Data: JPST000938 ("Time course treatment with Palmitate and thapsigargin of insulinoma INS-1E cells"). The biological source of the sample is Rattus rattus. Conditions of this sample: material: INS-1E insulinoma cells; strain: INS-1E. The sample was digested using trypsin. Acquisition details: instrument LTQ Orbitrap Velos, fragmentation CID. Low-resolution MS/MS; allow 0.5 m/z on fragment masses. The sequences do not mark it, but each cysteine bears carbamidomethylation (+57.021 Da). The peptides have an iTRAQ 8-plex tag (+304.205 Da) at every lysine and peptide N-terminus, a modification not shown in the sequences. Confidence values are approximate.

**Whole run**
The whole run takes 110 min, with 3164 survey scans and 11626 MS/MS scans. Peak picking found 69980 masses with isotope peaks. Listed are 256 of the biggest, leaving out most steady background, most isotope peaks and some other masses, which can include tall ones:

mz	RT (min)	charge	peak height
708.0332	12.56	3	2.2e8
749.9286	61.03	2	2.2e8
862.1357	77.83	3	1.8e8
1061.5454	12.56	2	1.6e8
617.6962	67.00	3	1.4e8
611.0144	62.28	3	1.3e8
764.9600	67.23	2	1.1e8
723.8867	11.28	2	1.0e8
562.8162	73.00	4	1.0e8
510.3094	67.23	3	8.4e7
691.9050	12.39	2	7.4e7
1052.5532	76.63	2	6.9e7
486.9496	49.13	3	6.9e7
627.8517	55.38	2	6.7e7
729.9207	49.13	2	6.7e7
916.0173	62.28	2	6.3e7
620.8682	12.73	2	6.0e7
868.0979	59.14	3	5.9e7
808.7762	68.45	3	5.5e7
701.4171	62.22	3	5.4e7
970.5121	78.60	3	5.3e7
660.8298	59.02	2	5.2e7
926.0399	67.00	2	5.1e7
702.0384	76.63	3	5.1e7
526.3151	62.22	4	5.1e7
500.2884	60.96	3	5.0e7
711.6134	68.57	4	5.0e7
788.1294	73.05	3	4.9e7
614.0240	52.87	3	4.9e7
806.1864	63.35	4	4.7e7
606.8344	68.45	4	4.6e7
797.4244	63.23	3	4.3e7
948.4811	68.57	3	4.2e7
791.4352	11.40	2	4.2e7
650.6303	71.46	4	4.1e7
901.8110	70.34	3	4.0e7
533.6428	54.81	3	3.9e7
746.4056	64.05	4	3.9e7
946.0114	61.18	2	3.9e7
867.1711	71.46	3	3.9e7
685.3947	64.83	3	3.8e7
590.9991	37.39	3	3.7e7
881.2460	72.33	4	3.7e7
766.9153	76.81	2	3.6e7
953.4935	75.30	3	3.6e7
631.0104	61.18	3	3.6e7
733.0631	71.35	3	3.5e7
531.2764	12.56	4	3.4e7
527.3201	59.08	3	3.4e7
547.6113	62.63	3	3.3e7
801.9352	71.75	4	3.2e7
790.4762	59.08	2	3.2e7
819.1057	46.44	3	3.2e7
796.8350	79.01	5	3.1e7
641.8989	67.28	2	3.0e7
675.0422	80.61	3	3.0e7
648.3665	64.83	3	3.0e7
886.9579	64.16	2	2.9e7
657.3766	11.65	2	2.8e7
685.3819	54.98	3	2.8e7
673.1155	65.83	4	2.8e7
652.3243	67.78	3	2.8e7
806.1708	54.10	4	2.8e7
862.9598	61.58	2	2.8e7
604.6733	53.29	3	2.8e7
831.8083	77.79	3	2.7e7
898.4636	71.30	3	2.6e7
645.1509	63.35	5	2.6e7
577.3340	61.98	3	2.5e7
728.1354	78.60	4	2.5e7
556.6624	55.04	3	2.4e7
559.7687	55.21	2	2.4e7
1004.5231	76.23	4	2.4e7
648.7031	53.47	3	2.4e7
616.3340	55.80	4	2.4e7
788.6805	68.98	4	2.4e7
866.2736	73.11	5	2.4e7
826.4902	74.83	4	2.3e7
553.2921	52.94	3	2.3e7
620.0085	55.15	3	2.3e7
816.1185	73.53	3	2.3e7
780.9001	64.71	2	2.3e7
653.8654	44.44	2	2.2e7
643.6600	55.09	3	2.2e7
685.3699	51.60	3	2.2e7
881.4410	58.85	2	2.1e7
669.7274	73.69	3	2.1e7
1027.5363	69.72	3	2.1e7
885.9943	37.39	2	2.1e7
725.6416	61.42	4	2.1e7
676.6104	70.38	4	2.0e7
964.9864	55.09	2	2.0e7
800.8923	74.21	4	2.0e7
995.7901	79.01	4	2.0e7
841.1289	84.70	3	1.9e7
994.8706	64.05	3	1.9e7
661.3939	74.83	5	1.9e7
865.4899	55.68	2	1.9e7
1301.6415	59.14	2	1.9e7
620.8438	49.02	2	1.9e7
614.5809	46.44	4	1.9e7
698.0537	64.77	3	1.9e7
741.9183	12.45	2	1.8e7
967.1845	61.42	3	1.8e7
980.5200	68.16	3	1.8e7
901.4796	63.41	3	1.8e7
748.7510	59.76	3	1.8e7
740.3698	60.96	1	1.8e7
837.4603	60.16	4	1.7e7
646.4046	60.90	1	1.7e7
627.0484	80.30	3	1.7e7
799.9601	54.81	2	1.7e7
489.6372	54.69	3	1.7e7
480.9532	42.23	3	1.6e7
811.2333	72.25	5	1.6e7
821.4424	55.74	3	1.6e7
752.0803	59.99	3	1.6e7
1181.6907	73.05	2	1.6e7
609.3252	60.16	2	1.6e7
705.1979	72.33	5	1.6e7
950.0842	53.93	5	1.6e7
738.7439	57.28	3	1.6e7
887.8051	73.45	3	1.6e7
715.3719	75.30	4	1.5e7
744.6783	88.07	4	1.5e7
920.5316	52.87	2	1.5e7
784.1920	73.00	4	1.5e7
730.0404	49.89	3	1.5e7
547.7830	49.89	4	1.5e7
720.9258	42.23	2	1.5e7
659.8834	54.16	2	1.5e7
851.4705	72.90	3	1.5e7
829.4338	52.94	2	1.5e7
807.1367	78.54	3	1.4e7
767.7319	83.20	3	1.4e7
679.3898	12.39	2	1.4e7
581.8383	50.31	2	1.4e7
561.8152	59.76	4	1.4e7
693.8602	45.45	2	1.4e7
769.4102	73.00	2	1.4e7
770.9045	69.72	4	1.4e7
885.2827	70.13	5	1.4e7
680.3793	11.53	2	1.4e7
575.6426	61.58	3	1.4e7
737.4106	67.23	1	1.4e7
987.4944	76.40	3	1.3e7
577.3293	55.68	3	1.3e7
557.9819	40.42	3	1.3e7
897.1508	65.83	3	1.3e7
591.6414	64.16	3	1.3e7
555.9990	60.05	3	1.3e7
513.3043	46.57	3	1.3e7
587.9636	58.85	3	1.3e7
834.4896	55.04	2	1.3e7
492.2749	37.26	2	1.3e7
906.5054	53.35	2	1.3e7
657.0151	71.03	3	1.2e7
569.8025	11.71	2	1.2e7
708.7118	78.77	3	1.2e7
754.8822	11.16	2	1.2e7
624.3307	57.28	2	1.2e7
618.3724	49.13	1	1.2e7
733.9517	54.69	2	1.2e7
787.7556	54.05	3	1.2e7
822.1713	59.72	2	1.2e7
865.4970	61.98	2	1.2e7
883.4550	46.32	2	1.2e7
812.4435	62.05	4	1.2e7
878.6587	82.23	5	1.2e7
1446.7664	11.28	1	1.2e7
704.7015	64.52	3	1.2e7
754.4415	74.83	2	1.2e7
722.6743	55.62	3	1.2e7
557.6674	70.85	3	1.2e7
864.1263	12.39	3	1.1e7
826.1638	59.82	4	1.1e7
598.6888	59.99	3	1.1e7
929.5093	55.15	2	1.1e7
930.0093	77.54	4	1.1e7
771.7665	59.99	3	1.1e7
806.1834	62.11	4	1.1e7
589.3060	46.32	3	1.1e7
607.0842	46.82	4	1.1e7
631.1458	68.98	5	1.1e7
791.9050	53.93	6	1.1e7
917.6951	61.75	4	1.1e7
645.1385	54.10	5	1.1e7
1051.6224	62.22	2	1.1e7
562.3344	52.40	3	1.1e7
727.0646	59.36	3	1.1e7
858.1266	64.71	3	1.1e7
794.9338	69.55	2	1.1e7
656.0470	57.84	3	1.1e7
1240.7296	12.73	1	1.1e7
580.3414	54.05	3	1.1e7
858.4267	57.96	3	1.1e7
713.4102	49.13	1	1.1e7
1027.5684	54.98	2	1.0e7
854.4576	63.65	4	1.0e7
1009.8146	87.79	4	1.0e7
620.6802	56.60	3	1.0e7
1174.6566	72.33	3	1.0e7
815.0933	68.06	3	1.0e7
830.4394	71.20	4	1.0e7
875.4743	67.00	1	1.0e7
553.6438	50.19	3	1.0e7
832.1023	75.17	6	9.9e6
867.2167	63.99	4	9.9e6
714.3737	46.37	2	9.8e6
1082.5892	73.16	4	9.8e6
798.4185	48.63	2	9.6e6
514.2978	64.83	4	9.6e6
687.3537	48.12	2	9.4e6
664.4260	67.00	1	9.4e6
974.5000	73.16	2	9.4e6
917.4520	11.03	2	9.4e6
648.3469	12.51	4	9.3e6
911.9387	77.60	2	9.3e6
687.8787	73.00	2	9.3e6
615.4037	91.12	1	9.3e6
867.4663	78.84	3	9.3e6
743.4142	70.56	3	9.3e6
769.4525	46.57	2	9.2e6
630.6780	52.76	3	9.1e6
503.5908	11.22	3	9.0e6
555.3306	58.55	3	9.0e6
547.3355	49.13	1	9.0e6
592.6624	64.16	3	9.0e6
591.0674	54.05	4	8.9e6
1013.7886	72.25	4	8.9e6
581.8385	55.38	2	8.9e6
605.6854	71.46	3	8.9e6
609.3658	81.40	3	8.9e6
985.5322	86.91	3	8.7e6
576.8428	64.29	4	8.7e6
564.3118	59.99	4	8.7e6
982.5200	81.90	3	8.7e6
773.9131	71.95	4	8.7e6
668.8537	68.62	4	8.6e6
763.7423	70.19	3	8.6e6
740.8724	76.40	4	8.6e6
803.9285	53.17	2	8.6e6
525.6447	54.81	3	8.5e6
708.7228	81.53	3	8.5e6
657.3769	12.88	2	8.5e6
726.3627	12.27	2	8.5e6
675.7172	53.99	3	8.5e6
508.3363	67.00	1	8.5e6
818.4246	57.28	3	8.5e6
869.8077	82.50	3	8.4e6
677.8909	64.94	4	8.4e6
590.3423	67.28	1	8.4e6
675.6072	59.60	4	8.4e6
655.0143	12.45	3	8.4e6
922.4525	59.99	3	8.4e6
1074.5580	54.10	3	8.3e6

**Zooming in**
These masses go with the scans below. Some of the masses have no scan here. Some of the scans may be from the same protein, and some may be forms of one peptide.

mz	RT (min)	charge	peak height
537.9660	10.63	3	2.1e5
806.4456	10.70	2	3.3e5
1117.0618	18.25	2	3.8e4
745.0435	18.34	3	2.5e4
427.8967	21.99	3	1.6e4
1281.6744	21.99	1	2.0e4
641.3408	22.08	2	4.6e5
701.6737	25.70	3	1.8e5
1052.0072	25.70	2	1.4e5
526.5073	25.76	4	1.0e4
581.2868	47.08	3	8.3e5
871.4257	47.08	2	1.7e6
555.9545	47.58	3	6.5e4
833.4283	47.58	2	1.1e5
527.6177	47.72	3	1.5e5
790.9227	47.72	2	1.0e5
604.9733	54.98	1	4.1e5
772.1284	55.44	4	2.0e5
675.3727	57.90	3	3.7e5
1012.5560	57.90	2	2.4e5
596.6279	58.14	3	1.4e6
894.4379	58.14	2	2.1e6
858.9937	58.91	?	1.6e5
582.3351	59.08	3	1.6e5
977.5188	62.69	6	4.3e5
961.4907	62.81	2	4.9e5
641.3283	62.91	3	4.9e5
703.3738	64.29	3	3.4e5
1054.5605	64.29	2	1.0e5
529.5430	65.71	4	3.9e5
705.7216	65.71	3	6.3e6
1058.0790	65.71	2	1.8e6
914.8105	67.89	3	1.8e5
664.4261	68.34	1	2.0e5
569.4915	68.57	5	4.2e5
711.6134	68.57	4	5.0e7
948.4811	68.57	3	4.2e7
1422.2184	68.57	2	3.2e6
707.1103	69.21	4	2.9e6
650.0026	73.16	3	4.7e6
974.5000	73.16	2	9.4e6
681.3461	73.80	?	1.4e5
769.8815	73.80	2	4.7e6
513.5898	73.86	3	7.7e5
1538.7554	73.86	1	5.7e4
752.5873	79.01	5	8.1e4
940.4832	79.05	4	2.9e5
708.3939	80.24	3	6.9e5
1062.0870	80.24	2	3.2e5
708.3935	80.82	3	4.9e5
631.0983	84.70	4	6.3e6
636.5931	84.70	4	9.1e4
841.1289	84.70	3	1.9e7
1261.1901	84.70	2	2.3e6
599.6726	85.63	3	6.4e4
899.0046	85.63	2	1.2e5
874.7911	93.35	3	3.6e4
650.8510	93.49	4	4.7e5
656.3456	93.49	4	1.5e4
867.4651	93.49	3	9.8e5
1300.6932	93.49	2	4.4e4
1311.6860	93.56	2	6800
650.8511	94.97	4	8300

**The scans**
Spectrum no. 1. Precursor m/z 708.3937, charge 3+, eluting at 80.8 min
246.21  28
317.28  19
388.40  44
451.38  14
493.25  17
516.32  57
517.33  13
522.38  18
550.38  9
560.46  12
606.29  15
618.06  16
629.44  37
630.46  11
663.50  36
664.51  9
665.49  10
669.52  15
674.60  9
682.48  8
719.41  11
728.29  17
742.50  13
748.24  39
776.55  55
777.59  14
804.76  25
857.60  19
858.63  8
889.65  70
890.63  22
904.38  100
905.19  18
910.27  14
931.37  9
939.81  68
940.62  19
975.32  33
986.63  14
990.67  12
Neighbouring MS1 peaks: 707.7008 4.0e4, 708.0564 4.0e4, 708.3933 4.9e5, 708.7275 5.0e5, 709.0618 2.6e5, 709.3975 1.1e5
Ions assigned:
246.21,y2
317.28,y3
388.40,y4
451.38,a2
516.32,y5
517.33,y5 isotope
522.38,a3
550.38,b3
560.46,b8-H2O++
618.06,y11++
629.44,y6
630.46,y6 isotope
663.50,b4
664.51,b4 isotope
665.49,y12-H2O++
674.60,y12++
682.48,b10-H2O++
742.50,y7
748.24,b11++
776.55,b5
777.59,b5 isotope
804.76,b12++
857.60,y8
858.63,y8 isotope
889.65,b6
890.63,b6 isotope
904.38,b14++
939.81,b15++
975.32,b16++
986.63,y9
990.67,b7
Best candidate: SSALLLTM[+15.9949]EDLLQAAAR
Certainty: firm

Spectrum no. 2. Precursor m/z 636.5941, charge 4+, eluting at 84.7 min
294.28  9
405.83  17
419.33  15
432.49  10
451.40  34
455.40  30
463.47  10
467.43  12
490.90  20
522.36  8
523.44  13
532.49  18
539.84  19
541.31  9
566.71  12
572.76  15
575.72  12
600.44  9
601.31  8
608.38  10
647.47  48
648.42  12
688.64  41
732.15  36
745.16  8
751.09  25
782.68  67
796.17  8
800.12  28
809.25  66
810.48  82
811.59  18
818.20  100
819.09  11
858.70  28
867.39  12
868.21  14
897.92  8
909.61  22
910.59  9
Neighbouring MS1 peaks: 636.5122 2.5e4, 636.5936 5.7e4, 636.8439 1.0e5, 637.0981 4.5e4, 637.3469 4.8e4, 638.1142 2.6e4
Ions assigned:
294.28,y2
419.33,b1
532.49,b2
647.47,b3
648.42,b3 isotope
688.64,y9++
732.15,y10++
782.68,y11++
809.25,b12++ or y12-H2O++
810.48,b4
811.59,b4 isotope
818.20,y12++
Best candidate: NLDYVATSINEAVTKFQ, carrying a sodium ion in place of a proton (+21.982 Da) at an undetermined site
Certainty: good

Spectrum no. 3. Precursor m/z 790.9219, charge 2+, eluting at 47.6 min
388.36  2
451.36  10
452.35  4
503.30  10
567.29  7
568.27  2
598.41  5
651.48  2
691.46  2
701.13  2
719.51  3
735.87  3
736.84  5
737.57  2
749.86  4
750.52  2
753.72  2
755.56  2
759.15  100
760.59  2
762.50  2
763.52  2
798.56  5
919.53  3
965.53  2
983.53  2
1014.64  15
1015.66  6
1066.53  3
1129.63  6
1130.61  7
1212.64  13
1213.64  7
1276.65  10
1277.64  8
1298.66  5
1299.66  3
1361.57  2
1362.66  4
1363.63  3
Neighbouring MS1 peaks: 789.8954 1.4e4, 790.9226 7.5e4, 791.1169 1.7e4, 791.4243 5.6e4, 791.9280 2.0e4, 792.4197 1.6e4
Ions assigned:
451.36,y1
567.29,b2
568.27,b2 isotope
598.41,y2
798.56,y4
965.53,b6-H2O
983.53,b6
1014.64,y6
1015.66,y6 isotope
1129.63,y7
1130.61,b7
Best candidate: M[+15.9949]DSESLFK
Certainty: firm

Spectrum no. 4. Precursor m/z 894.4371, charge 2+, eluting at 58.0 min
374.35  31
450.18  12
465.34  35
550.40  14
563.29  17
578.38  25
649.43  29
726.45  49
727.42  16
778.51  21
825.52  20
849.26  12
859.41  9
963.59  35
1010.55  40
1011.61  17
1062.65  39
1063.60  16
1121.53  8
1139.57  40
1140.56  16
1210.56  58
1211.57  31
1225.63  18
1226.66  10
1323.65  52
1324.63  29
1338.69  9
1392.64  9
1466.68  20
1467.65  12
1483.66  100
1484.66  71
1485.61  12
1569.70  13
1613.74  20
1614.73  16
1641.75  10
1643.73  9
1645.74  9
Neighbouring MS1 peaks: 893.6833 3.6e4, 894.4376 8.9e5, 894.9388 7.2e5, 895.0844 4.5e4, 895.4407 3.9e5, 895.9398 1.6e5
Ions assigned:
450.18,y3
465.34,b1
550.40,a2
563.29,y4
578.38,b2
649.43,b3
726.45,y5
727.42,y5 isotope
778.51,b4
825.52,y6
963.59,b6
1010.55,y8
1011.61,y8 isotope
1062.65,b7
1063.60,b7 isotope
1121.53,y9-H2O
1139.57,y9
1140.56,y9 isotope
1210.56,y10
1211.57,y10 isotope
1225.63,b8
1226.66,b8 isotope
1323.65,y11
1324.63,y11 isotope
1338.69,b9
1613.74,b11
1614.73,b11 isotope
Best candidate: CLAENAVYLCDR
Certainty: firm

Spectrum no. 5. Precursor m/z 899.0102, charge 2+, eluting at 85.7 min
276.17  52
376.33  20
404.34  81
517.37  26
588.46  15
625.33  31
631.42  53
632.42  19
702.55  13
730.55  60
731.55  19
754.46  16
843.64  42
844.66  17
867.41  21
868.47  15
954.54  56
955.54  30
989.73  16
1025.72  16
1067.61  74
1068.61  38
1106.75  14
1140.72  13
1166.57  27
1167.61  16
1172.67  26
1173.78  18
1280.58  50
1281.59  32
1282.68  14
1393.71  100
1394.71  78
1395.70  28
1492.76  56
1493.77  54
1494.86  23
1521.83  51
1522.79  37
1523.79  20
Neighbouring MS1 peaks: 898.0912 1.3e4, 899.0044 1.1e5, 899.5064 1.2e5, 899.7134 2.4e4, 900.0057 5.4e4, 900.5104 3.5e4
Ions assigned:
276.17,y2
376.33,a1
404.34,b1
517.37,b2
625.33,y5
631.42,b3
632.42,b3 isotope
702.55,a4
730.55,b4
731.55,b4 isotope
754.46,y6
843.64,b5
844.66,b5 isotope
867.41,y7
868.47,y7 isotope
954.54,y8
955.54,y8 isotope
1025.72,b7-H2O
1067.61,y9
1068.61,y9 isotope
1166.57,y10
1167.61,y10 isotope
1172.67,b8
1173.78,b8 isotope
1280.58,y11
1281.59,y11 isotope
1393.71,y12
1394.71,y12 isotope
1521.83,b11
1522.79,b11 isotope
Best candidate: VLNVISLEFSDTR
Certainty: good

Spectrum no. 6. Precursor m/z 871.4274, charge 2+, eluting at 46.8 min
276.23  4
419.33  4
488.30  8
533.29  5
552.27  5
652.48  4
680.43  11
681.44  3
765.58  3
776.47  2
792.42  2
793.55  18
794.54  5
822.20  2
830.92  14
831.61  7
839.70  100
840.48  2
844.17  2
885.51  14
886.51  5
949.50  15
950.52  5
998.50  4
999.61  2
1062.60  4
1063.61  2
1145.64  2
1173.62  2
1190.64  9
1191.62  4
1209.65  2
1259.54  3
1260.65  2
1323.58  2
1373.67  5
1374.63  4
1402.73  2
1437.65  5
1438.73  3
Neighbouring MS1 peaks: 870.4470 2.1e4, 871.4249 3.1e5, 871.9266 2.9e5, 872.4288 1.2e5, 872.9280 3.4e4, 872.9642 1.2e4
Ions assigned:
276.23,y2
419.33,b1
533.29,b2
552.27,y4
652.48,a3
680.43,b3
681.44,b3 isotope
765.58,a4
776.47,b4-NH3
793.55,b4
794.54,b4 isotope
949.50,y8
950.52,y8 isotope
1062.60,y9
1063.61,y9 isotope
1173.62,b8-NH3
1190.64,b8
1209.65,y10
Best candidate: NNFLPNADM[+15.9949]ETR
Certainty: firm

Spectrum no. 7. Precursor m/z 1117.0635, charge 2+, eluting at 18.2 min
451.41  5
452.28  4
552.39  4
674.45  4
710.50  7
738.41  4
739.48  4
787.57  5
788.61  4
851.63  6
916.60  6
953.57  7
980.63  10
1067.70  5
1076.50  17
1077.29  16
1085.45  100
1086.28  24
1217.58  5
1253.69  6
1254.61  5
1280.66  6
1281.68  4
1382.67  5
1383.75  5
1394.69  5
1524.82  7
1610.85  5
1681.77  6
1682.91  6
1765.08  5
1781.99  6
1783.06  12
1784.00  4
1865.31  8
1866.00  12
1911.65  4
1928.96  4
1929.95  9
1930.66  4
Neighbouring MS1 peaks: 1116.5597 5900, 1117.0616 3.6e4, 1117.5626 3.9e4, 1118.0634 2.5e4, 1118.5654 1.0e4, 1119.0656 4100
Ions assigned:
451.41,y1
452.28,b1
552.39,y2
738.41,b4
851.63,b5
953.57,y6
980.63,b6
1076.50,b7-H2O
1253.69,y9
1254.61,y9 isotope
1280.66,b9
1281.68,b9 isotope
1382.67,y10
1383.75,y10 isotope
1394.69,b10
1681.77,b13
1682.91,b13 isotope
1781.99,y14
1783.06,b14
1784.00,b14 isotope
Best candidate: M[+15.9949]TANLENGENEGTTK
Certainty: firm

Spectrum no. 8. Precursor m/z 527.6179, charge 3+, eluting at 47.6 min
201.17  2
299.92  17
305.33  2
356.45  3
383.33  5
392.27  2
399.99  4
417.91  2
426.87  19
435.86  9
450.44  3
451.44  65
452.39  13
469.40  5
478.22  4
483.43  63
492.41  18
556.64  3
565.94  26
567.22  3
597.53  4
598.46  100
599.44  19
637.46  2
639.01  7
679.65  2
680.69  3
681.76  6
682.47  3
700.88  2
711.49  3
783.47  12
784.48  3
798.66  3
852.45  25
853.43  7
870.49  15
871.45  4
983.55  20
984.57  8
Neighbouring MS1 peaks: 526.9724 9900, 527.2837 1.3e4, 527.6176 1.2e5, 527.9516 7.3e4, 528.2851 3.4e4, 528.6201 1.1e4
The same neutral mass as scan 3, at another charge and at about the same time. Recurring here: scan 3's b2, b6, y1, y2 and y4.
Ions assigned:
299.92,y2++
356.45,y3++
383.33,b4-H2O++
392.27,b4++
399.99,y4++
426.87,b5-H2O++
435.86,b5++
451.44,y1
483.43,b6-H2O++
492.41,b6++
567.22,b2
598.46,y2
599.44,y2 isotope
711.49,y3
783.47,b4
784.48,b4 isotope
798.66,y4
852.45,b5-H2O
853.43,b5-H2O isotope
870.49,b5
871.45,b5 isotope
983.55,b6
984.57,b6 isotope
Best candidate: M[+15.9949]DSESLFK
Certainty: firm

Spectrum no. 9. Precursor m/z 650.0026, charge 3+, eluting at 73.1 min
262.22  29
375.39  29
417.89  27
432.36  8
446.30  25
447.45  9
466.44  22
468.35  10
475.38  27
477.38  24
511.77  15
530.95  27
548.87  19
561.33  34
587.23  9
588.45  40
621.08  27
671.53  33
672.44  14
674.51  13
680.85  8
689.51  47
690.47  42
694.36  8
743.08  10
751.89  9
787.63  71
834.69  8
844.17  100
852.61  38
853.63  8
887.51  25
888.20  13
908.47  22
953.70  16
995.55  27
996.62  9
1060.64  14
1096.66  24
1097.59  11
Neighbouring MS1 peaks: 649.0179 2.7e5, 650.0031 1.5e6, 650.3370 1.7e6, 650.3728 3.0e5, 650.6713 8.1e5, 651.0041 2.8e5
Ions assigned:
262.22,y2
375.39,y3
446.30,y4
447.45,y4 isotope
475.38,b2
477.38,b6++
548.87,y9++
561.33,y5
588.45,b3
621.08,b8-H2O++
671.53,b4-H2O
680.85,y11++
689.51,b4
694.36,b9++
743.08,b10-H2O++
751.89,b10++
787.63,b11++
834.69,b5-H2O
844.17,b12++
852.61,b5
853.63,b5 isotope
887.51,b13++
908.47,y7
953.70,b6
995.55,y8
996.62,y8 isotope
1096.66,y9
1097.59,y9 isotope
Best candidate: GLLTYTSW[+31.9898]EDALSR
Certainty: good

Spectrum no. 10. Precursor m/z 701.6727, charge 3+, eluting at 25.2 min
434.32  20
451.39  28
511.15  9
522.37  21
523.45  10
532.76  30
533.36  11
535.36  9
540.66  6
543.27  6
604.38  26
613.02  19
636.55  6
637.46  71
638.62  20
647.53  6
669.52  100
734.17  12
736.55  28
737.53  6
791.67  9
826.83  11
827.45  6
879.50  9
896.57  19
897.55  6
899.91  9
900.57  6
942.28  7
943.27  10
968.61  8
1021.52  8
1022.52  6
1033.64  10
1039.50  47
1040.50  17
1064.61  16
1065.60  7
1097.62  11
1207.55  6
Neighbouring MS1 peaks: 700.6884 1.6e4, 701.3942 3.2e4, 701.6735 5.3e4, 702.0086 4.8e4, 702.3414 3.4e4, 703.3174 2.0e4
Ions assigned:
434.32,b1
451.39,y1
522.37,y2
532.76,y7++
535.36,b2
613.02,y8++
637.46,y3
638.62,y3 isotope
647.53,y9-H2O++
734.17,b10++
736.55,y4
737.53,y4 isotope
791.67,b11++
879.50,b5
896.57,y5
897.55,y5 isotope
1021.52,b6-H2O
1022.52,b6-H2O isotope
1039.50,b6
1040.50,b6 isotope
1064.61,y7
1065.60,y7 isotope
1207.55,b8
Best candidate: ETCPSCPACVDAK
Certainty: firm

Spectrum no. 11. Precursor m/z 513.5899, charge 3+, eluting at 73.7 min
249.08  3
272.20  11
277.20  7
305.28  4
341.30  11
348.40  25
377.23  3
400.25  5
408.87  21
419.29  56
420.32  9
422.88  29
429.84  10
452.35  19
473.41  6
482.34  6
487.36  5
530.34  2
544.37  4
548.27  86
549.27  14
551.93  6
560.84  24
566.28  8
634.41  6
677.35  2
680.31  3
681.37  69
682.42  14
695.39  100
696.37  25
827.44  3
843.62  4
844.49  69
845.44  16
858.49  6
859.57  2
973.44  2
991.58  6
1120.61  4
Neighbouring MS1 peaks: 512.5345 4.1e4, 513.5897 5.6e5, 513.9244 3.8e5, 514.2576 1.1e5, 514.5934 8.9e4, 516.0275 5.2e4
Ions assigned:
272.20,y2
341.30,b3++
348.40,y5++
419.29,y3
420.32,y3 isotope
422.88,b4++
429.84,y6++
452.35,b1
530.34,y4-H2O
544.37,y8++
548.27,y4
549.27,y4 isotope
551.93,b6-H2O++
560.84,b6++
566.28,b2
634.41,b7++
677.35,y5-H2O
681.37,b3
682.42,b3 isotope
695.39,y5
696.37,y5 isotope
827.44,b4-NH3
844.49,b4
845.44,b4 isotope
858.49,y6
859.57,y6 isotope
973.44,y7
991.58,b5
1120.61,b6
Best candidate: FNDYFEFPR
Certainty: firm

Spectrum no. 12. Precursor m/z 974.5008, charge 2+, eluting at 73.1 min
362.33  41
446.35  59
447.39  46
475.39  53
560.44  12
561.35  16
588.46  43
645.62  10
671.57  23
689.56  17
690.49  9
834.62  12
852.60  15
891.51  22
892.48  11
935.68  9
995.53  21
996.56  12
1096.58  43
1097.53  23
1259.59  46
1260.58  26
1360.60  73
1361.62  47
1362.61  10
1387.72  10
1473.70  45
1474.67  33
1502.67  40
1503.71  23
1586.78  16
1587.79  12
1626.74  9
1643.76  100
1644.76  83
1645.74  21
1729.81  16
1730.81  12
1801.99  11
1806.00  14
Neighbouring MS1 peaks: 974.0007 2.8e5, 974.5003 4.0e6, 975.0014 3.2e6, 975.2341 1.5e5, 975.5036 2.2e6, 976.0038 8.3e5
Same neutral mass as scan 9, at another charge and at about the same time. Shared peaks include scan 9's b2, b3, b4, b5, y4, y5, y8 and y9.
Ions assigned:
362.33,b1
446.35,y4
475.39,b2
560.44,a3
561.35,y5
588.46,b3
671.57,b4-H2O
689.56,b4
834.62,b5-H2O
852.60,b5
891.51,y7-NH3
892.48,y7-NH3 isotope
935.68,b6-H2O
995.53,y8
996.56,y8 isotope
1096.58,y9
1097.53,y9 isotope
1259.59,y10
1260.58,y10 isotope
1360.60,y11
1361.62,y11 isotope
1387.72,b9
1473.70,y12
1474.67,y12 isotope
1502.67,b10
1503.71,b10 isotope
1586.78,y13
1587.79,y13 isotope
Best candidate: GLLTYTSW[+31.9898]EDALSR
Certainty: good

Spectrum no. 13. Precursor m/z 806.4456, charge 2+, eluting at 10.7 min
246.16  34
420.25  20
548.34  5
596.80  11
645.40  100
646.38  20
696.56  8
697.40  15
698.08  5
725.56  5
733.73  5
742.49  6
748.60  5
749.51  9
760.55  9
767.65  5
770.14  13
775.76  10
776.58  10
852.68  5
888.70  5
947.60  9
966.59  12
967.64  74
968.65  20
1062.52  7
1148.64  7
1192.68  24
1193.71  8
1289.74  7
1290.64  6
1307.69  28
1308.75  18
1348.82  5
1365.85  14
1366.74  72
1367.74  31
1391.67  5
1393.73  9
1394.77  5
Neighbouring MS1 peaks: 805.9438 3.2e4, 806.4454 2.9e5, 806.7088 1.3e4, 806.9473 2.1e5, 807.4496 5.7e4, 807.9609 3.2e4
Ions assigned:
246.16,y2
420.25,b1
596.80,y8++
645.40,y6
646.38,y6 isotope
742.49,y7-H2O
760.55,y7
852.68,b2
967.64,b3
968.65,b3 isotope
1192.68,y8
1193.71,y8 isotope
1348.82,b7-H2O
1366.74,b7
1367.74,b7 isotope
Best candidate: DKDGQVDAR
Certainty: firm

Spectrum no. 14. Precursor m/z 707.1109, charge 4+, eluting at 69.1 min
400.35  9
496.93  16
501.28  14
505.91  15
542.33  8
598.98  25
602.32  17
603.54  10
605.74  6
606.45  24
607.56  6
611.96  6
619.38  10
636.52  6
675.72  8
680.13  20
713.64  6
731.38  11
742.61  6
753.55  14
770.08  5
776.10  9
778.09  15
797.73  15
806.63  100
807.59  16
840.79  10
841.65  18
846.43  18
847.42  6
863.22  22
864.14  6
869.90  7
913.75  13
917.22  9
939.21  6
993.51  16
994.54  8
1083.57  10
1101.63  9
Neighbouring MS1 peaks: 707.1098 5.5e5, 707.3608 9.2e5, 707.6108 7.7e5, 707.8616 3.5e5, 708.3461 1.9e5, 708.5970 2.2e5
Ions assigned:
400.35,y4
501.28,y5
602.32,y6
606.45,b3
607.56,b3 isotope
636.52,b9++
713.64,y10++
731.38,y7
753.55,b4
778.09,y11++
806.63,y12++
846.43,y8
847.42,y8 isotope
863.22,y13++
913.75,y14++
917.22,b11++
993.51,y9
994.54,y9 isotope
1083.57,b7-H2O
1101.63,b7
Best candidate: TTVFSCTLGEKFDETTAD[-18.0106]GR
Certainty: tentative
Other contenders: TTVFSCTLGEKFDETT[-18.0106]ADGR (speculative); TTVFSCTLGEKFDET[-18.0106]TADGR (speculative)

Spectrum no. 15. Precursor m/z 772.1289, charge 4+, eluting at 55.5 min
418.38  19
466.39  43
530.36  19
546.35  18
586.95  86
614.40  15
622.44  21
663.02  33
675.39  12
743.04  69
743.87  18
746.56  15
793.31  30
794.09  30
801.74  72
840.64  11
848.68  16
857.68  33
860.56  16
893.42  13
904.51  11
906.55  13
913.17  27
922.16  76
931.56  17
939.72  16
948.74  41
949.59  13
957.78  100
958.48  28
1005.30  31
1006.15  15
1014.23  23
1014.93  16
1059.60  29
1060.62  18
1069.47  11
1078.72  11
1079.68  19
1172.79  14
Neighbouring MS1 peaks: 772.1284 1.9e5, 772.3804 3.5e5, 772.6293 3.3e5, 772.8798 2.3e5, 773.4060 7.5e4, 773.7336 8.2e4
Ions assigned:
418.38,b1
466.39,b6++
530.36,b7++
546.35,b2
586.95,b8++
614.40,y10++
663.02,y11++
675.39,b3
743.04,y12++
746.56,b4
793.31,y13++
801.74,b12++
857.68,y14++
860.56,b5
913.17,y15-H2O++
922.16,y15++
931.56,b6
957.78,y16++
958.48,y8-NH3
1014.23,y17++
1059.60,b7
1060.62,b7 isotope
1172.79,b8
Best candidate: LQEANAQLAEQTCPHDVEM[+15.9949]TPVQR
Certainty: firm

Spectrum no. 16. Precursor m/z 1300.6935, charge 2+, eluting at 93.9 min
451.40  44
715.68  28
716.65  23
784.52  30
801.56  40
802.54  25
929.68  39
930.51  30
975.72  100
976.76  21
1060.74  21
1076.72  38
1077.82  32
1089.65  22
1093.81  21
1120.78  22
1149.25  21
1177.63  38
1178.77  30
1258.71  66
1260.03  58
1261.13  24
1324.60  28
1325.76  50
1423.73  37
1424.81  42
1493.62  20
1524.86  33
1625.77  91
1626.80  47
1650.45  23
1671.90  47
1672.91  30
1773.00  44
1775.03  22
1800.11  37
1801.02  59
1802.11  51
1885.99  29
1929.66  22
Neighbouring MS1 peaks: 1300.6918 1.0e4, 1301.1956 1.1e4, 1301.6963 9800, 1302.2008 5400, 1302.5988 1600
Ions assigned:
451.40,y1
715.68,y3
784.52,b5-NH3
801.56,b5
802.54,b5 isotope
929.68,b7
930.51,b7 isotope
975.72,y5
976.76,y5 isotope
1076.72,b8
1077.82,b8 isotope
1177.63,y7 or b9
1258.71,b10-H2O
1324.60,y8
1423.73,y9
1493.62,b12-NH3
1524.86,y10
1625.77,b13
1626.80,b13 isotope
1671.90,y11
1672.91,y11 isotope
1773.00,b14
1800.11,y13
1885.99,b15
Best candidate: NGPVEGAFTVFSDFLTYK
Certainty: firm

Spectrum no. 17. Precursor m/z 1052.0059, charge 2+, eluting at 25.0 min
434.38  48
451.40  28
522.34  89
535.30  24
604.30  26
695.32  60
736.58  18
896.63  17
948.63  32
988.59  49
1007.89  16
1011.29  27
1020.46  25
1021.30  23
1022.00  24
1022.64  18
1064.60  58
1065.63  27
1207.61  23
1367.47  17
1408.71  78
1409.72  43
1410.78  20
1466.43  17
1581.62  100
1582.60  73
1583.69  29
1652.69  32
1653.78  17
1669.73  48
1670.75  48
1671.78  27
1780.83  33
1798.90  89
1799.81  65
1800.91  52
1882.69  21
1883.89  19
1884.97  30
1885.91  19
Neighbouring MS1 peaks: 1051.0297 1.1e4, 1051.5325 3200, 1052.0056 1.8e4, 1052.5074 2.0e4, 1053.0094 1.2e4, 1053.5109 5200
The same neutral mass as scan 10, at another charge and at about the same time. The peaks in common include scan 10's b1, b2, y1, y2, y4, y5 and y7.
Ions assigned:
434.38,b1
451.40,y1
522.34,y2
535.30,b2
695.32,b3
736.58,y4
896.63,y5
1064.60,y7
1065.63,y7 isotope
1207.61,b8 or y8-NH3
1367.47,b9
1408.71,y10
1409.72,y10 isotope
1581.62,b11
1582.60,b11 isotope
1652.69,b12
1653.78,b12 isotope
1669.73,y12
1670.75,y12 isotope
Best candidate: ETCPSCPACVDAK
Certainty: firm

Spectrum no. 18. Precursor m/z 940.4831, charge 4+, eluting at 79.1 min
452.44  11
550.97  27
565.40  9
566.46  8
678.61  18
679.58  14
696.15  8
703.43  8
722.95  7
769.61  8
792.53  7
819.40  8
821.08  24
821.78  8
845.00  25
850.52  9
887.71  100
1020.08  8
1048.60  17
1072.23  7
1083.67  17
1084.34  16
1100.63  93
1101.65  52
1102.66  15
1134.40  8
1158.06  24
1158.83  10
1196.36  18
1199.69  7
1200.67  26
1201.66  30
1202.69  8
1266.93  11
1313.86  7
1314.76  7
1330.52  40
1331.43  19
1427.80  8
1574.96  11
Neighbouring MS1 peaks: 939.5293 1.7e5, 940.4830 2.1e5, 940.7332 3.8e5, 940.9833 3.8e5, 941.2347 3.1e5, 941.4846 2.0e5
Ions assigned:
550.97,y11++
696.15,b10++
703.43,y7
722.95,b17+++
769.61,b11++
819.40,b12++
821.08,b19+++
1072.23,b27+++
1083.67,b17++
1100.63,y11
1101.65,y11 isotope
1134.40,b29+++
1158.06,b30+++
1330.52,b21++
Best candidate: RLHLGIPEAVFVEDVDAFM[+15.9949]AQPGNESADAALR
Certainty: good

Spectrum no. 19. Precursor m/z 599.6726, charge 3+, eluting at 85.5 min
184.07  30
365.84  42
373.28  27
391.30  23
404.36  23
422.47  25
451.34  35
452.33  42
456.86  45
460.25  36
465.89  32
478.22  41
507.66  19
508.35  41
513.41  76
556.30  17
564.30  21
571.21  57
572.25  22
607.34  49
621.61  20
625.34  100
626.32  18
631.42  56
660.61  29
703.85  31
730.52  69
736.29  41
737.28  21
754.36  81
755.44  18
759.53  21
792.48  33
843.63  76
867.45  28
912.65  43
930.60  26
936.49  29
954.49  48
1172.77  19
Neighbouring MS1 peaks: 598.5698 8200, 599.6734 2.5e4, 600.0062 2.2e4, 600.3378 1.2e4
Same neutral mass as scan 5, in a different charge state and at about the same time. The peaks in common include that scan's b3, b4, b5, b8, y5, y6, y7 and y8.
Ions assigned:
373.28,y3-H2O
391.30,y3
404.36,b1
422.47,b5++
456.86,b6-H2O++
465.89,b6++
478.22,y4
513.41,b7-H2O++
625.34,y5
626.32,y5 isotope
631.42,b3
660.61,b9++
703.85,b10++
730.52,b4
754.36,y6
755.44,y6 isotope
843.63,b5
867.45,y7
912.65,b6-H2O
930.60,b6
936.49,y8-H2O
954.49,y8
1172.77,b8
Best candidate: VLNVISLEFSDTR
Certainty: firm

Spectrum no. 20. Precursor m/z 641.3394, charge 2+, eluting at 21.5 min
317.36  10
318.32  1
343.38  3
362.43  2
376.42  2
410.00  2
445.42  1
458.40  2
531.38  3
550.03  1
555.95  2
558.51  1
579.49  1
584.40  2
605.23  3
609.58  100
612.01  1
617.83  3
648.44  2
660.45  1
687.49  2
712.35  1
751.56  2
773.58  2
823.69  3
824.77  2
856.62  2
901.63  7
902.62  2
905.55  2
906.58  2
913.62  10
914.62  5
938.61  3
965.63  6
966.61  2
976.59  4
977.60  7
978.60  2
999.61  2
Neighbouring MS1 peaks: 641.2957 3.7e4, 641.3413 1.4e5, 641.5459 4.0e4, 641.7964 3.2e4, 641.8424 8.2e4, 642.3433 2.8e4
Ions assigned:
317.36,y3
362.43,b1
531.38,y5
751.56,b4
773.58,y7
965.63,b6
966.61,b6 isotope
Best candidate: GM[+15.9949]IEVDAAR
Certainty: good

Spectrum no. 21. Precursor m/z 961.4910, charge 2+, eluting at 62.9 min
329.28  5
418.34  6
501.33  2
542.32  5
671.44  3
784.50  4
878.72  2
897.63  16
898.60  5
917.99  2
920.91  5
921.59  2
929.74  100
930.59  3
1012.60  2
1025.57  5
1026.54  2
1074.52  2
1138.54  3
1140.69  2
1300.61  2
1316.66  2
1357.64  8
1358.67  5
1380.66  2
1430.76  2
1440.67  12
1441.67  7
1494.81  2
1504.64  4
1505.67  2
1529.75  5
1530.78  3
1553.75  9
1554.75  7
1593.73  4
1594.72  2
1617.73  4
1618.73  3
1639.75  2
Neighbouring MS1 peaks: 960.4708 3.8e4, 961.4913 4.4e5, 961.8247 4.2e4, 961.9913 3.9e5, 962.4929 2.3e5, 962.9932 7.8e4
Ions assigned:
329.28,y3
418.34,b1
542.32,y5
671.44,y6
784.50,y7
897.63,y8
898.60,y8 isotope
1012.60,y9
1025.57,b6
1026.54,b6 isotope
1138.54,b7
1140.69,y10
1357.64,y12
1358.67,y12 isotope
1380.66,b9
1494.81,b10
1504.64,y13
1505.67,y13 isotope
1593.73,b11
1594.72,b11 isotope
Best candidate: LM[+15.9949]GCQDILENVPGR
Certainty: firm

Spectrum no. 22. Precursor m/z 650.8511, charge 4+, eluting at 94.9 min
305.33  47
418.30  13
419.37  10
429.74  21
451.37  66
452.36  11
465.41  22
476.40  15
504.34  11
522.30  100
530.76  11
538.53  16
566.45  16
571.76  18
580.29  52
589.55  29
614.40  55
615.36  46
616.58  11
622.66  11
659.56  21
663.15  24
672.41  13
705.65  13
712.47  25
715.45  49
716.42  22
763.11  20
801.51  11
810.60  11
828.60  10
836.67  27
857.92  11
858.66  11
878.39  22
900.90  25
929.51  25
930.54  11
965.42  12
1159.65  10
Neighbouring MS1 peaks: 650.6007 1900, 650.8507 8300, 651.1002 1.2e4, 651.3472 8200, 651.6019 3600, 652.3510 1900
The same neutral mass as scan 16, in a different charge state. Shared peaks include scan 16's b5, b7, y1 and y3.
Ions assigned:
451.37,y1
452.36,y1 isotope
465.41,b7++
476.40,b2
580.29,b9-H2O++
589.55,b9++ or y7++
614.40,y2
672.41,b4
712.47,y9++ or b11++
715.45,y3
716.42,y3 isotope
763.11,y10++
801.51,b5
810.60,y4-H2O
828.60,y4
836.67,y11++
900.90,y13++
929.51,b7
930.54,b7 isotope
965.42,y14++
1159.65,y7-H2O or b9-H2O
Best candidate: NGPVEGAFTVFSDFLTYK
Certainty: firm

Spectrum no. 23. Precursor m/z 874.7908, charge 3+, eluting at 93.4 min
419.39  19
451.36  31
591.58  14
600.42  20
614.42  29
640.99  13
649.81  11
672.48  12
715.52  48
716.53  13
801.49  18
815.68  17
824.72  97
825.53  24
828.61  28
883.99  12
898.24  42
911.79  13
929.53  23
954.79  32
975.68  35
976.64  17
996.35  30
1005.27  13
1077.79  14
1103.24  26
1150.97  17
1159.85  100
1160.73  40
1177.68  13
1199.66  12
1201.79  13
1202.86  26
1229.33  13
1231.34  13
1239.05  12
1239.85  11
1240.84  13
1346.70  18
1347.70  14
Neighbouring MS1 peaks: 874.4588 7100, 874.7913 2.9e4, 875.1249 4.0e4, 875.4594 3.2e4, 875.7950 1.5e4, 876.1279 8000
Against scan 22, the neutral mass is about 21.98 Da heavier. Shared peaks include scan 22's b4, b5, b7, y1, y2, y3 and y4. Shifted by that mass, divided by the ion's charge: scan 22's y13++ to 911.79.
Ions assigned:
419.39,b1
451.36,y1
600.42,y7++
614.42,y2
672.48,b4
715.52,y3
716.53,y3 isotope
801.49,b5
815.68,b13-H2O++
824.72,b13++
828.61,y4
898.24,b14++
911.79,y13++
929.53,b7
954.79,b15++
975.68,y5
976.64,y5 isotope
996.35,b16-H2O++
1005.27,b16++
1077.79,b17-H2O++
1177.68,b9
1199.66,y7
1346.70,y8
1347.70,y8 isotope
Best candidate: NGPVEGAFTVFSDFLTYK with a sodium ion in place of a proton (+21.982 Da); the site is not settled
Certainty: good

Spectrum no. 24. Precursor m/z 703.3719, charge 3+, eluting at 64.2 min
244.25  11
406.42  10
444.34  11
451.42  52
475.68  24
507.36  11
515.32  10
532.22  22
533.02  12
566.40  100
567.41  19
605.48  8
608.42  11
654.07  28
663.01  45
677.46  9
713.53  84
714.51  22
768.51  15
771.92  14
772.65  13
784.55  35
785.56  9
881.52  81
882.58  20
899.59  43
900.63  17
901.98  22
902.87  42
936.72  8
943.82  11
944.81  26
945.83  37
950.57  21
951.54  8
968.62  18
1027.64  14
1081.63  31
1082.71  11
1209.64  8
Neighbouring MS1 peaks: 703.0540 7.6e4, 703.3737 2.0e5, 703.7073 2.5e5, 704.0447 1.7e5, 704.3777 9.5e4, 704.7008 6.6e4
Ions assigned:
406.42,b1
451.42,y1
507.36,b2
566.40,y2
567.41,y2 isotope
605.48,b8++ or y8-H2O++
608.42,b3
654.07,b9-H2O++
663.01,b9++
713.53,y3
714.51,y3 isotope
768.51,b4
771.92,b11++
784.55,y4
785.56,y4 isotope
881.52,b5
899.59,y5
900.63,y5 isotope
950.57,b6-H2O
951.54,b6-H2O isotope
968.62,b6
1027.64,y6
1081.63,b7
1082.71,b7 isotope
Best candidate: TTTCISLQDAFDK
Certainty: firm

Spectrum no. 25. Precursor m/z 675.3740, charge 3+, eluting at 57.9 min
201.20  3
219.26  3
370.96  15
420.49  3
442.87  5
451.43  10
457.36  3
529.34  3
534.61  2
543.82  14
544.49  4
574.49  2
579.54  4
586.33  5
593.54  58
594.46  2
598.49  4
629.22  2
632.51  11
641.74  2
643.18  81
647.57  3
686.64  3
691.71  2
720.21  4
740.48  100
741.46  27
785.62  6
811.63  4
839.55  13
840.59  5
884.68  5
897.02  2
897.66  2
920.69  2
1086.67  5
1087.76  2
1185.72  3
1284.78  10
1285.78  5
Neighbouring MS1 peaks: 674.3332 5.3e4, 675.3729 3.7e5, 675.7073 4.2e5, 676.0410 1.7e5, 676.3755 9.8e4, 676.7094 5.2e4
Ions assigned:
370.96,y8++
420.49,y9++
529.34,y5
543.82,b9++
586.33,y6
593.54,b10++
643.18,b11++
691.71,b12++
720.21,b13++
740.48,y8
741.46,y8 isotope
785.62,b6
839.55,y9
840.59,y9 isotope
884.68,b7
897.02,b17++
1086.67,b9
1087.76,b9 isotope
1185.72,b10
1284.78,b11
1285.78,b11 isotope
Best candidate: AGGPVVVSDVVPGGPAEGR
Certainty: firm

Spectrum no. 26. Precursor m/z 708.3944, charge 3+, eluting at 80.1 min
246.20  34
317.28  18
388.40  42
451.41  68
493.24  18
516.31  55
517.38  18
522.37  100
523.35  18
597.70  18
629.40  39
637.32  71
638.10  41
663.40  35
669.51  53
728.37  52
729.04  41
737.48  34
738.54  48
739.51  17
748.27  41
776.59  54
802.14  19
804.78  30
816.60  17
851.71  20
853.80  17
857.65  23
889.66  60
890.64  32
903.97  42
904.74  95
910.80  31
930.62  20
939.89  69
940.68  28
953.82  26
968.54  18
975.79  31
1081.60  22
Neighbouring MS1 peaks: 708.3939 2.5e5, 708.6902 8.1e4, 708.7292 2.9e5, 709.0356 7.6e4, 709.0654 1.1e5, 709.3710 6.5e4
The same precursor as scan 1. The peaks in common include scan 1's b12++, b14++, b15++, y2, y3, y4, y5 and y6.
Ions assigned:
246.20,y2
317.28,y3
388.40,y4
451.41,a2
516.31,y5
517.38,y5 isotope
522.37,a3
629.40,y6
663.40,b4
748.27,b11++
776.59,b5
804.78,b12++
857.65,y8 or y16-H2O++
889.66,b6
890.64,b6 isotope
903.97,b14++
930.62,b15-H2O++
939.89,b15++
968.54,y9-H2O
Best candidate: SSALLLTM[+15.9949]EDLLQAAAR
Certainty: firm

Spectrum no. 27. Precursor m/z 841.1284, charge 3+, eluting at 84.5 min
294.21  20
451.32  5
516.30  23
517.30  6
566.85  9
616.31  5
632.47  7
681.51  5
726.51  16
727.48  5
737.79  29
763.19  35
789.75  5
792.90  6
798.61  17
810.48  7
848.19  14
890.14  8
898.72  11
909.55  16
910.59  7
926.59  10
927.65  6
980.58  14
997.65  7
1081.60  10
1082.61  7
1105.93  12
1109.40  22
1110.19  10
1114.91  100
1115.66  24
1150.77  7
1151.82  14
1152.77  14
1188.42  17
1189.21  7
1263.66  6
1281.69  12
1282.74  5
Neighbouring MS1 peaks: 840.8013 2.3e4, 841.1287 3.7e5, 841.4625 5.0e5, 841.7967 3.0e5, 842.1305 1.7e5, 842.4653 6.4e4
Ions assigned:
294.21,y2
632.47,b9-H2O++
726.51,y3
727.48,y3 isotope
763.19,b11++
798.61,b12++
810.48,b4
848.19,b13++
898.72,b14++
909.55,b5
910.59,b5 isotope
926.59,y5
927.65,y5 isotope
980.58,b6
997.65,y6
1081.60,b7
1082.61,b7 isotope
1105.93,b15-H2O++
1114.91,b15++
1188.42,b16++
1263.66,b9-H2O
1281.69,b9
1282.74,b9 isotope
Best candidate: NLDYVATSINEAVTKFQ
Certainty: firm

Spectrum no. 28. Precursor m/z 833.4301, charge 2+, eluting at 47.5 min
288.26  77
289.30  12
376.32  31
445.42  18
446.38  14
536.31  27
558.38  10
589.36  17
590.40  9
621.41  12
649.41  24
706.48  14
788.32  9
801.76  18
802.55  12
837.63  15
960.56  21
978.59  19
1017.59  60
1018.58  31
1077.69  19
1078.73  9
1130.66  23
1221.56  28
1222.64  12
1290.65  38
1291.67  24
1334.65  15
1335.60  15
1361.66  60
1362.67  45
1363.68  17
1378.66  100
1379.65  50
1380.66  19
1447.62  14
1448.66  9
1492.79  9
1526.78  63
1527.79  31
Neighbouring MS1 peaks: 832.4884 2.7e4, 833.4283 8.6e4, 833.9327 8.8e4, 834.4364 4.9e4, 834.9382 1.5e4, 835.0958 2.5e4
Ions assigned:
288.26,y2
376.32,b1
536.31,b2
589.36,y5
621.41,a3
649.41,b3
706.48,b4
960.56,y9
978.59,b7
1017.59,y10
1018.58,y10 isotope
1077.69,b8
1078.73,b8 isotope
1130.66,y11
1290.65,y12
1291.67,y12 isotope
1361.66,b11-NH3
1362.67,b11-NH3 isotope
1378.66,b11
1379.65,b11 isotope
Best candidate: ACIGGTNVGEDIR
Certainty: firm

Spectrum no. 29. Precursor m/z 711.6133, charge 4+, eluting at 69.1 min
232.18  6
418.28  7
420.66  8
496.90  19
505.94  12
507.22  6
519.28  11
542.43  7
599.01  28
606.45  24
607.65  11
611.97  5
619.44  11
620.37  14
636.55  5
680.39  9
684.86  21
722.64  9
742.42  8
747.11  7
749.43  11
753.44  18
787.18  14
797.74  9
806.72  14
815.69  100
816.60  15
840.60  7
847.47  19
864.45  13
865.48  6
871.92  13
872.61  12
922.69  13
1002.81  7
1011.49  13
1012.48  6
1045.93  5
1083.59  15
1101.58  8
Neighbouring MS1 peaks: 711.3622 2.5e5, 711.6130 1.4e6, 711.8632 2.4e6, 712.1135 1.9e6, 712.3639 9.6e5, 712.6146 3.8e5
Ions assigned:
232.18,y2
418.28,y4
519.28,y5
606.45,b3
620.37,y6
636.55,b9++
722.64,y10++
749.43,y7
753.44,b4
787.18,y11++
815.69,y12++
840.60,b5
847.47,y8-NH3
864.45,y8
865.48,y8 isotope
871.92,y13++
922.69,y14++
1002.81,y15++
1011.49,y9
1012.48,y9 isotope
1045.93,y16++
1083.59,b7-H2O
1101.58,b7
Best candidate: TTVFSCTLGEKFDETTADGR
Certainty: firm

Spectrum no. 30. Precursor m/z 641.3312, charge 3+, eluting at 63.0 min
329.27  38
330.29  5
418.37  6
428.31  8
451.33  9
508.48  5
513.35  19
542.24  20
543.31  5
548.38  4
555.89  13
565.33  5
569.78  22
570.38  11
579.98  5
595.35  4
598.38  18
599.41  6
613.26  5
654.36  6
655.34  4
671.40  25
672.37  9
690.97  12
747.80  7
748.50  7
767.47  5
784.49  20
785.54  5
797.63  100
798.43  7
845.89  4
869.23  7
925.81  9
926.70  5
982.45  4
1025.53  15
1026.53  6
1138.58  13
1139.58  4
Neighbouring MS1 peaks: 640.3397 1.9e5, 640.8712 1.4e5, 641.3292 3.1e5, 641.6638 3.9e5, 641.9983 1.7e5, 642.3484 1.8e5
Same neutral mass as scan 21, in a different charge state and at about the same time. The peaks in common include that scan's b1, b6, b7, y3, y5, y6 and y7.
Ions assigned:
329.27,y3
418.37,b1
428.31,y4
513.35,b6++
542.24,y5
543.31,y5 isotope
565.33,b2
569.78,b7++
654.36,y6-NH3
671.40,y6
672.37,y6 isotope
690.97,b9++
767.47,y7-NH3
784.49,y7
785.54,y7 isotope
797.63,b11++
845.89,b12++
1025.53,b6
1026.53,b6 isotope
1138.58,b7
1139.58,b7 isotope
Best candidate: LM[+15.9949]GCQDILENVPGR
Certainty: firm

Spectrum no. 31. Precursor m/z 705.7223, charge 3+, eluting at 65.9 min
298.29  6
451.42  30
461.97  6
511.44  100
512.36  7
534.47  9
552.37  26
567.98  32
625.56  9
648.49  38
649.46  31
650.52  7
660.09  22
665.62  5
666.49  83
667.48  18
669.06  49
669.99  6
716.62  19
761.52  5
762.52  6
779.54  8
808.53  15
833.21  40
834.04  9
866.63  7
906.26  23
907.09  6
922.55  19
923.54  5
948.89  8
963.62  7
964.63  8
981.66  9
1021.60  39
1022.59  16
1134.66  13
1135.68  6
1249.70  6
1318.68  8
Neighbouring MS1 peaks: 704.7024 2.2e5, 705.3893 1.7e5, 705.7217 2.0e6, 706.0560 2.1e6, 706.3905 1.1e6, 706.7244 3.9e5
Ions assigned:
451.42,y1
461.97,b5++
511.44,b6++
534.47,y2-H2O
552.37,y2
567.98,b7++
625.56,b8++
648.49,y3-H2O
660.09,b9-H2O++
666.49,y3
667.48,y3 isotope
669.06,b9++
716.62,b10-H2O++
761.52,y4-H2O
762.52,y4-NH3
779.54,y4
808.53,b4
833.21,b12++
866.63,y5
922.55,b5
923.54,b5 isotope
963.62,y6-H2O
964.63,y6-NH3
981.66,y6
1021.60,b6
1022.59,b6 isotope
1134.66,b7
1135.68,b7 isotope
1249.70,b8
1318.68,b9-H2O
Best candidate: NM[+15.9949]ELNVLDSLNTK
Certainty: firm

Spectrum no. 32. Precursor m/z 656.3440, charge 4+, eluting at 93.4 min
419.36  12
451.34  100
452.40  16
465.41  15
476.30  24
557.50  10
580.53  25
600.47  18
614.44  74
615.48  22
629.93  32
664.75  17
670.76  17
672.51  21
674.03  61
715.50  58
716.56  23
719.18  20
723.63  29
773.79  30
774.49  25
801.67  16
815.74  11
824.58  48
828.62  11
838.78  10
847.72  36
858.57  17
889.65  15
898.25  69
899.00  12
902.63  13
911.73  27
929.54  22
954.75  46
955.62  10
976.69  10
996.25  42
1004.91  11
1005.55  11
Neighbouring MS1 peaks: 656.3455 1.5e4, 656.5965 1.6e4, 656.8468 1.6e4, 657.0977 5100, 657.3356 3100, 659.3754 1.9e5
Same neutral mass as scan 23, in a different charge state and at about the same time. Recurring here: that scan's b14++, b15++, y1, y2, y3, y4, y7++ and y13++.
Ions assigned:
419.36,b1
451.34,y1
452.40,y1 isotope
476.30,b2
580.53,b9-H2O++
600.47,y7++
614.44,y2
615.48,y2 isotope
629.93,b10-H2O++
672.51,b4
674.03,y8++
715.50,y3
716.56,y3 isotope
723.63,y9++
824.58,b13++
828.62,y4
847.72,y11++
858.57,b6
898.25,b14++
902.63,y13-H2O++
911.73,y13++
929.54,b7
954.75,b15++
996.25,b16-H2O++
Best candidate: NGPVEGAFTVFSDFLTYK with a sodium ion in place of a proton (+21.982 Da); the site is not settled
Certainty: good

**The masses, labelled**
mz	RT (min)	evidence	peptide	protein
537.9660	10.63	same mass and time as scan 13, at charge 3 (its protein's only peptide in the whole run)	DKDGQVDAR	Zmynd8 (rests on one peptide)
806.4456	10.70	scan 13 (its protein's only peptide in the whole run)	DKDGQVDAR	Zmynd8 (rests on one peptide)
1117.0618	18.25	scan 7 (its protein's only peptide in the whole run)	M[+15.9949]TANLENGENEGTTK	Epb41l4a (rests on one peptide)
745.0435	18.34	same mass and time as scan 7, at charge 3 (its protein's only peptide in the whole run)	M[+15.9949]TANLENGENEGTTK	Epb41l4a (rests on one peptide)
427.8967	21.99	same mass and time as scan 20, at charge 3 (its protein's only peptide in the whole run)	GM[+15.9949]IEVDAAR	Brsk2 (rests on one peptide)
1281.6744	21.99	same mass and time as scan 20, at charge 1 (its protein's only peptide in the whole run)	GM[+15.9949]IEVDAAR	Brsk2 (rests on one peptide)
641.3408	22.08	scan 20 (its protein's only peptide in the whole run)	GM[+15.9949]IEVDAAR	Brsk2 (rests on one peptide)
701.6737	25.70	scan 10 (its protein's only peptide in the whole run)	ETCPSCPACVDAK	Arhgap35 (rests on one peptide)
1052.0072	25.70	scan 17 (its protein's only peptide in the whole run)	ETCPSCPACVDAK	Arhgap35 (rests on one peptide)
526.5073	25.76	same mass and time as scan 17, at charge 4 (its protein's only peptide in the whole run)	ETCPSCPACVDAK	Arhgap35 (rests on one peptide)
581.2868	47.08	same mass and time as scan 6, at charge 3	NNFLPNADM[+15.9949]ETR	Usp9x
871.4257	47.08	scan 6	NNFLPNADM[+15.9949]ETR	Usp9x
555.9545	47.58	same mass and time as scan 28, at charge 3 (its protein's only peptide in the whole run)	ACIGGTNVGEDIR	Eif4a3 (rests on one peptide)
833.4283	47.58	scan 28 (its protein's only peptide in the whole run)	ACIGGTNVGEDIR	Eif4a3 (rests on one peptide)
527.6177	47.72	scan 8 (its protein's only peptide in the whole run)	M[+15.9949]DSESLFK	Gmppa (rests on one peptide)
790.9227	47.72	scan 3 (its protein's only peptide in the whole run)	M[+15.9949]DSESLFK	Gmppa (rests on one peptide)
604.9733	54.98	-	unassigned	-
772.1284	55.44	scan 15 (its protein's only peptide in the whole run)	LQEANAQLAEQTCPHDVEM[+15.9949]TPVQR	Llgl1 (rests on one peptide)
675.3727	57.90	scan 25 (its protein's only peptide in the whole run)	AGGPVVVSDVVPGGPAEGR	Tjp3 (rests on one peptide)
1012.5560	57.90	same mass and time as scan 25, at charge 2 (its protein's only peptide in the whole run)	AGGPVVVSDVVPGGPAEGR	Tjp3 (rests on one peptide)
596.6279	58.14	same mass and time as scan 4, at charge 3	CLAENAVYLCDR	Usp9x
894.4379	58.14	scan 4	CLAENAVYLCDR	Usp9x
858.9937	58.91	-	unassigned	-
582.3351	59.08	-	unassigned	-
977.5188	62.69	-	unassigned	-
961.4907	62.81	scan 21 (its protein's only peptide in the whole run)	LM[+15.9949]GCQDILENVPGR	Pkn2 (rests on one peptide)
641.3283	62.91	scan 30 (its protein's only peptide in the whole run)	LM[+15.9949]GCQDILENVPGR	Pkn2 (rests on one peptide)
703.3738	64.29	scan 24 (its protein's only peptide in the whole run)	TTTCISLQDAFDK	Wdr7 (rests on one peptide)
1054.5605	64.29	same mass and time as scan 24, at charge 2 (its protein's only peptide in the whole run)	TTTCISLQDAFDK	Wdr7 (rests on one peptide)
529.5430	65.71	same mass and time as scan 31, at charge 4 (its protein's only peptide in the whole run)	NM[+15.9949]ELNVLDSLNTK	Ap3d1 (rests on one peptide)
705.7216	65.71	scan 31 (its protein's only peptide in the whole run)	NM[+15.9949]ELNVLDSLNTK	Ap3d1 (rests on one peptide)
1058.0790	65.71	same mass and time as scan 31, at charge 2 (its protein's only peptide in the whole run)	NM[+15.9949]ELNVLDSLNTK	Ap3d1 (rests on one peptide)
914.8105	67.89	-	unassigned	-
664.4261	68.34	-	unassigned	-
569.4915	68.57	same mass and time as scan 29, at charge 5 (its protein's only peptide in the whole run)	TTVFSCTLGEKFDETTADGR	Fabp5 (rests on one peptide)
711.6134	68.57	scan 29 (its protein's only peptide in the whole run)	TTVFSCTLGEKFDETTADGR	Fabp5 (rests on one peptide)
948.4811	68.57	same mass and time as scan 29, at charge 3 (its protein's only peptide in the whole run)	TTVFSCTLGEKFDETTADGR	Fabp5 (rests on one peptide)
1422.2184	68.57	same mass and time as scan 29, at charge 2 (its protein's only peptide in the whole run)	TTVFSCTLGEKFDETTADGR	Fabp5 (rests on one peptide)
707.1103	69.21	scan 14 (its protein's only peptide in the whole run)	TTVFSCTLGEKFDETTAD[-18.0106]GR (site uncertain)	Fabp5 (rests on one peptide)
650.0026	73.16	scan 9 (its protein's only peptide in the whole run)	GLLTYTSW[+31.9898]EDALSR	Ndufs1 (rests on one peptide)
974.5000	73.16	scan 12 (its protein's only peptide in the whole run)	GLLTYTSW[+31.9898]EDALSR	Ndufs1 (rests on one peptide)
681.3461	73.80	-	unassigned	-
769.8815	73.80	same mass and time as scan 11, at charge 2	FNDYFEFPR	Usp9x
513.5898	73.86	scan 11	FNDYFEFPR	Usp9x
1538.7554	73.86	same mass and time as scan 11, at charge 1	FNDYFEFPR	Usp9x
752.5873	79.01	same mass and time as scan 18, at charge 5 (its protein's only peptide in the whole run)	RLHLGIPEAVFVEDVDAFM[+15.9949]AQPGNESADAALR	Vbp1 (rests on one peptide)
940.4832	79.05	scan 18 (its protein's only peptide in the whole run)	RLHLGIPEAVFVEDVDAFM[+15.9949]AQPGNESADAALR	Vbp1 (rests on one peptide)
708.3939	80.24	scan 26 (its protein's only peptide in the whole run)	SSALLLTM[+15.9949]EDLLQAAAR	Pex6 (rests on one peptide)
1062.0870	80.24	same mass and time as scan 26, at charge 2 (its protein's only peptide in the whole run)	SSALLLTM[+15.9949]EDLLQAAAR	Pex6 (rests on one peptide)
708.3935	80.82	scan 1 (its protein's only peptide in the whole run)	SSALLLTM[+15.9949]EDLLQAAAR	Pex6 (rests on one peptide)
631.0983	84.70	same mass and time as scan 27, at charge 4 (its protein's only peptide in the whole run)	NLDYVATSINEAVTKFQ	Got1 (rests on one peptide)
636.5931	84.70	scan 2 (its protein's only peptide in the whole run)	NLDYVATSINEAVTKFQ, carrying a sodium ion in place of a proton (+21.982 Da) at an undetermined site	Got1 (rests on one peptide)
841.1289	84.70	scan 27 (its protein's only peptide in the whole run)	NLDYVATSINEAVTKFQ	Got1 (rests on one peptide)
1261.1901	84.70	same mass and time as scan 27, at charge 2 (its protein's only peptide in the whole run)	NLDYVATSINEAVTKFQ	Got1 (rests on one peptide)
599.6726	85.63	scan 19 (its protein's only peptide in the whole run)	VLNVISLEFSDTR	Phf8 (rests on one peptide)
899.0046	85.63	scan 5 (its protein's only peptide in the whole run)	VLNVISLEFSDTR	Phf8 (rests on one peptide)
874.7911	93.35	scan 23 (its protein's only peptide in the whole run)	NGPVEGAFTVFSDFLTYK with a sodium ion in place of a proton (+21.982 Da) (unlocalised)	Ctsb (rests on one peptide)
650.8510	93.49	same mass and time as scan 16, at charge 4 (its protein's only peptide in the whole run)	NGPVEGAFTVFSDFLTYK	Ctsb (rests on one peptide)
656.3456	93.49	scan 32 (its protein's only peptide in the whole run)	NGPVEGAFTVFSDFLTYK with a sodium ion in place of a proton (+21.982 Da); the site is not settled	Ctsb (rests on one peptide)
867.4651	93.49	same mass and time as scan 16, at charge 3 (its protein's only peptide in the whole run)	NGPVEGAFTVFSDFLTYK	Ctsb (rests on one peptide)
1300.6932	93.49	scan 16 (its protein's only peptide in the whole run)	NGPVEGAFTVFSDFLTYK	Ctsb (rests on one peptide)
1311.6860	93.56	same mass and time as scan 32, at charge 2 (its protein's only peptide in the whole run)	NGPVEGAFTVFSDFLTYK and a sodium ion in place of a proton (+21.982 Da), position not fixed by the fragments	Ctsb (rests on one peptide)
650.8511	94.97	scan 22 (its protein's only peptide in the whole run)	NGPVEGAFTVFSDFLTYK	Ctsb (rests on one peptide)

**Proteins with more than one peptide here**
- Scans 4, 6 and 11: 3 peptides of ubiquitinyl hydrolase 1 (Usp9x, A0A0G2K2C7, Rattus norvegicus). These scans cover residues 688-699, 1138-1149 and 1817-1825 of its 2559 residues.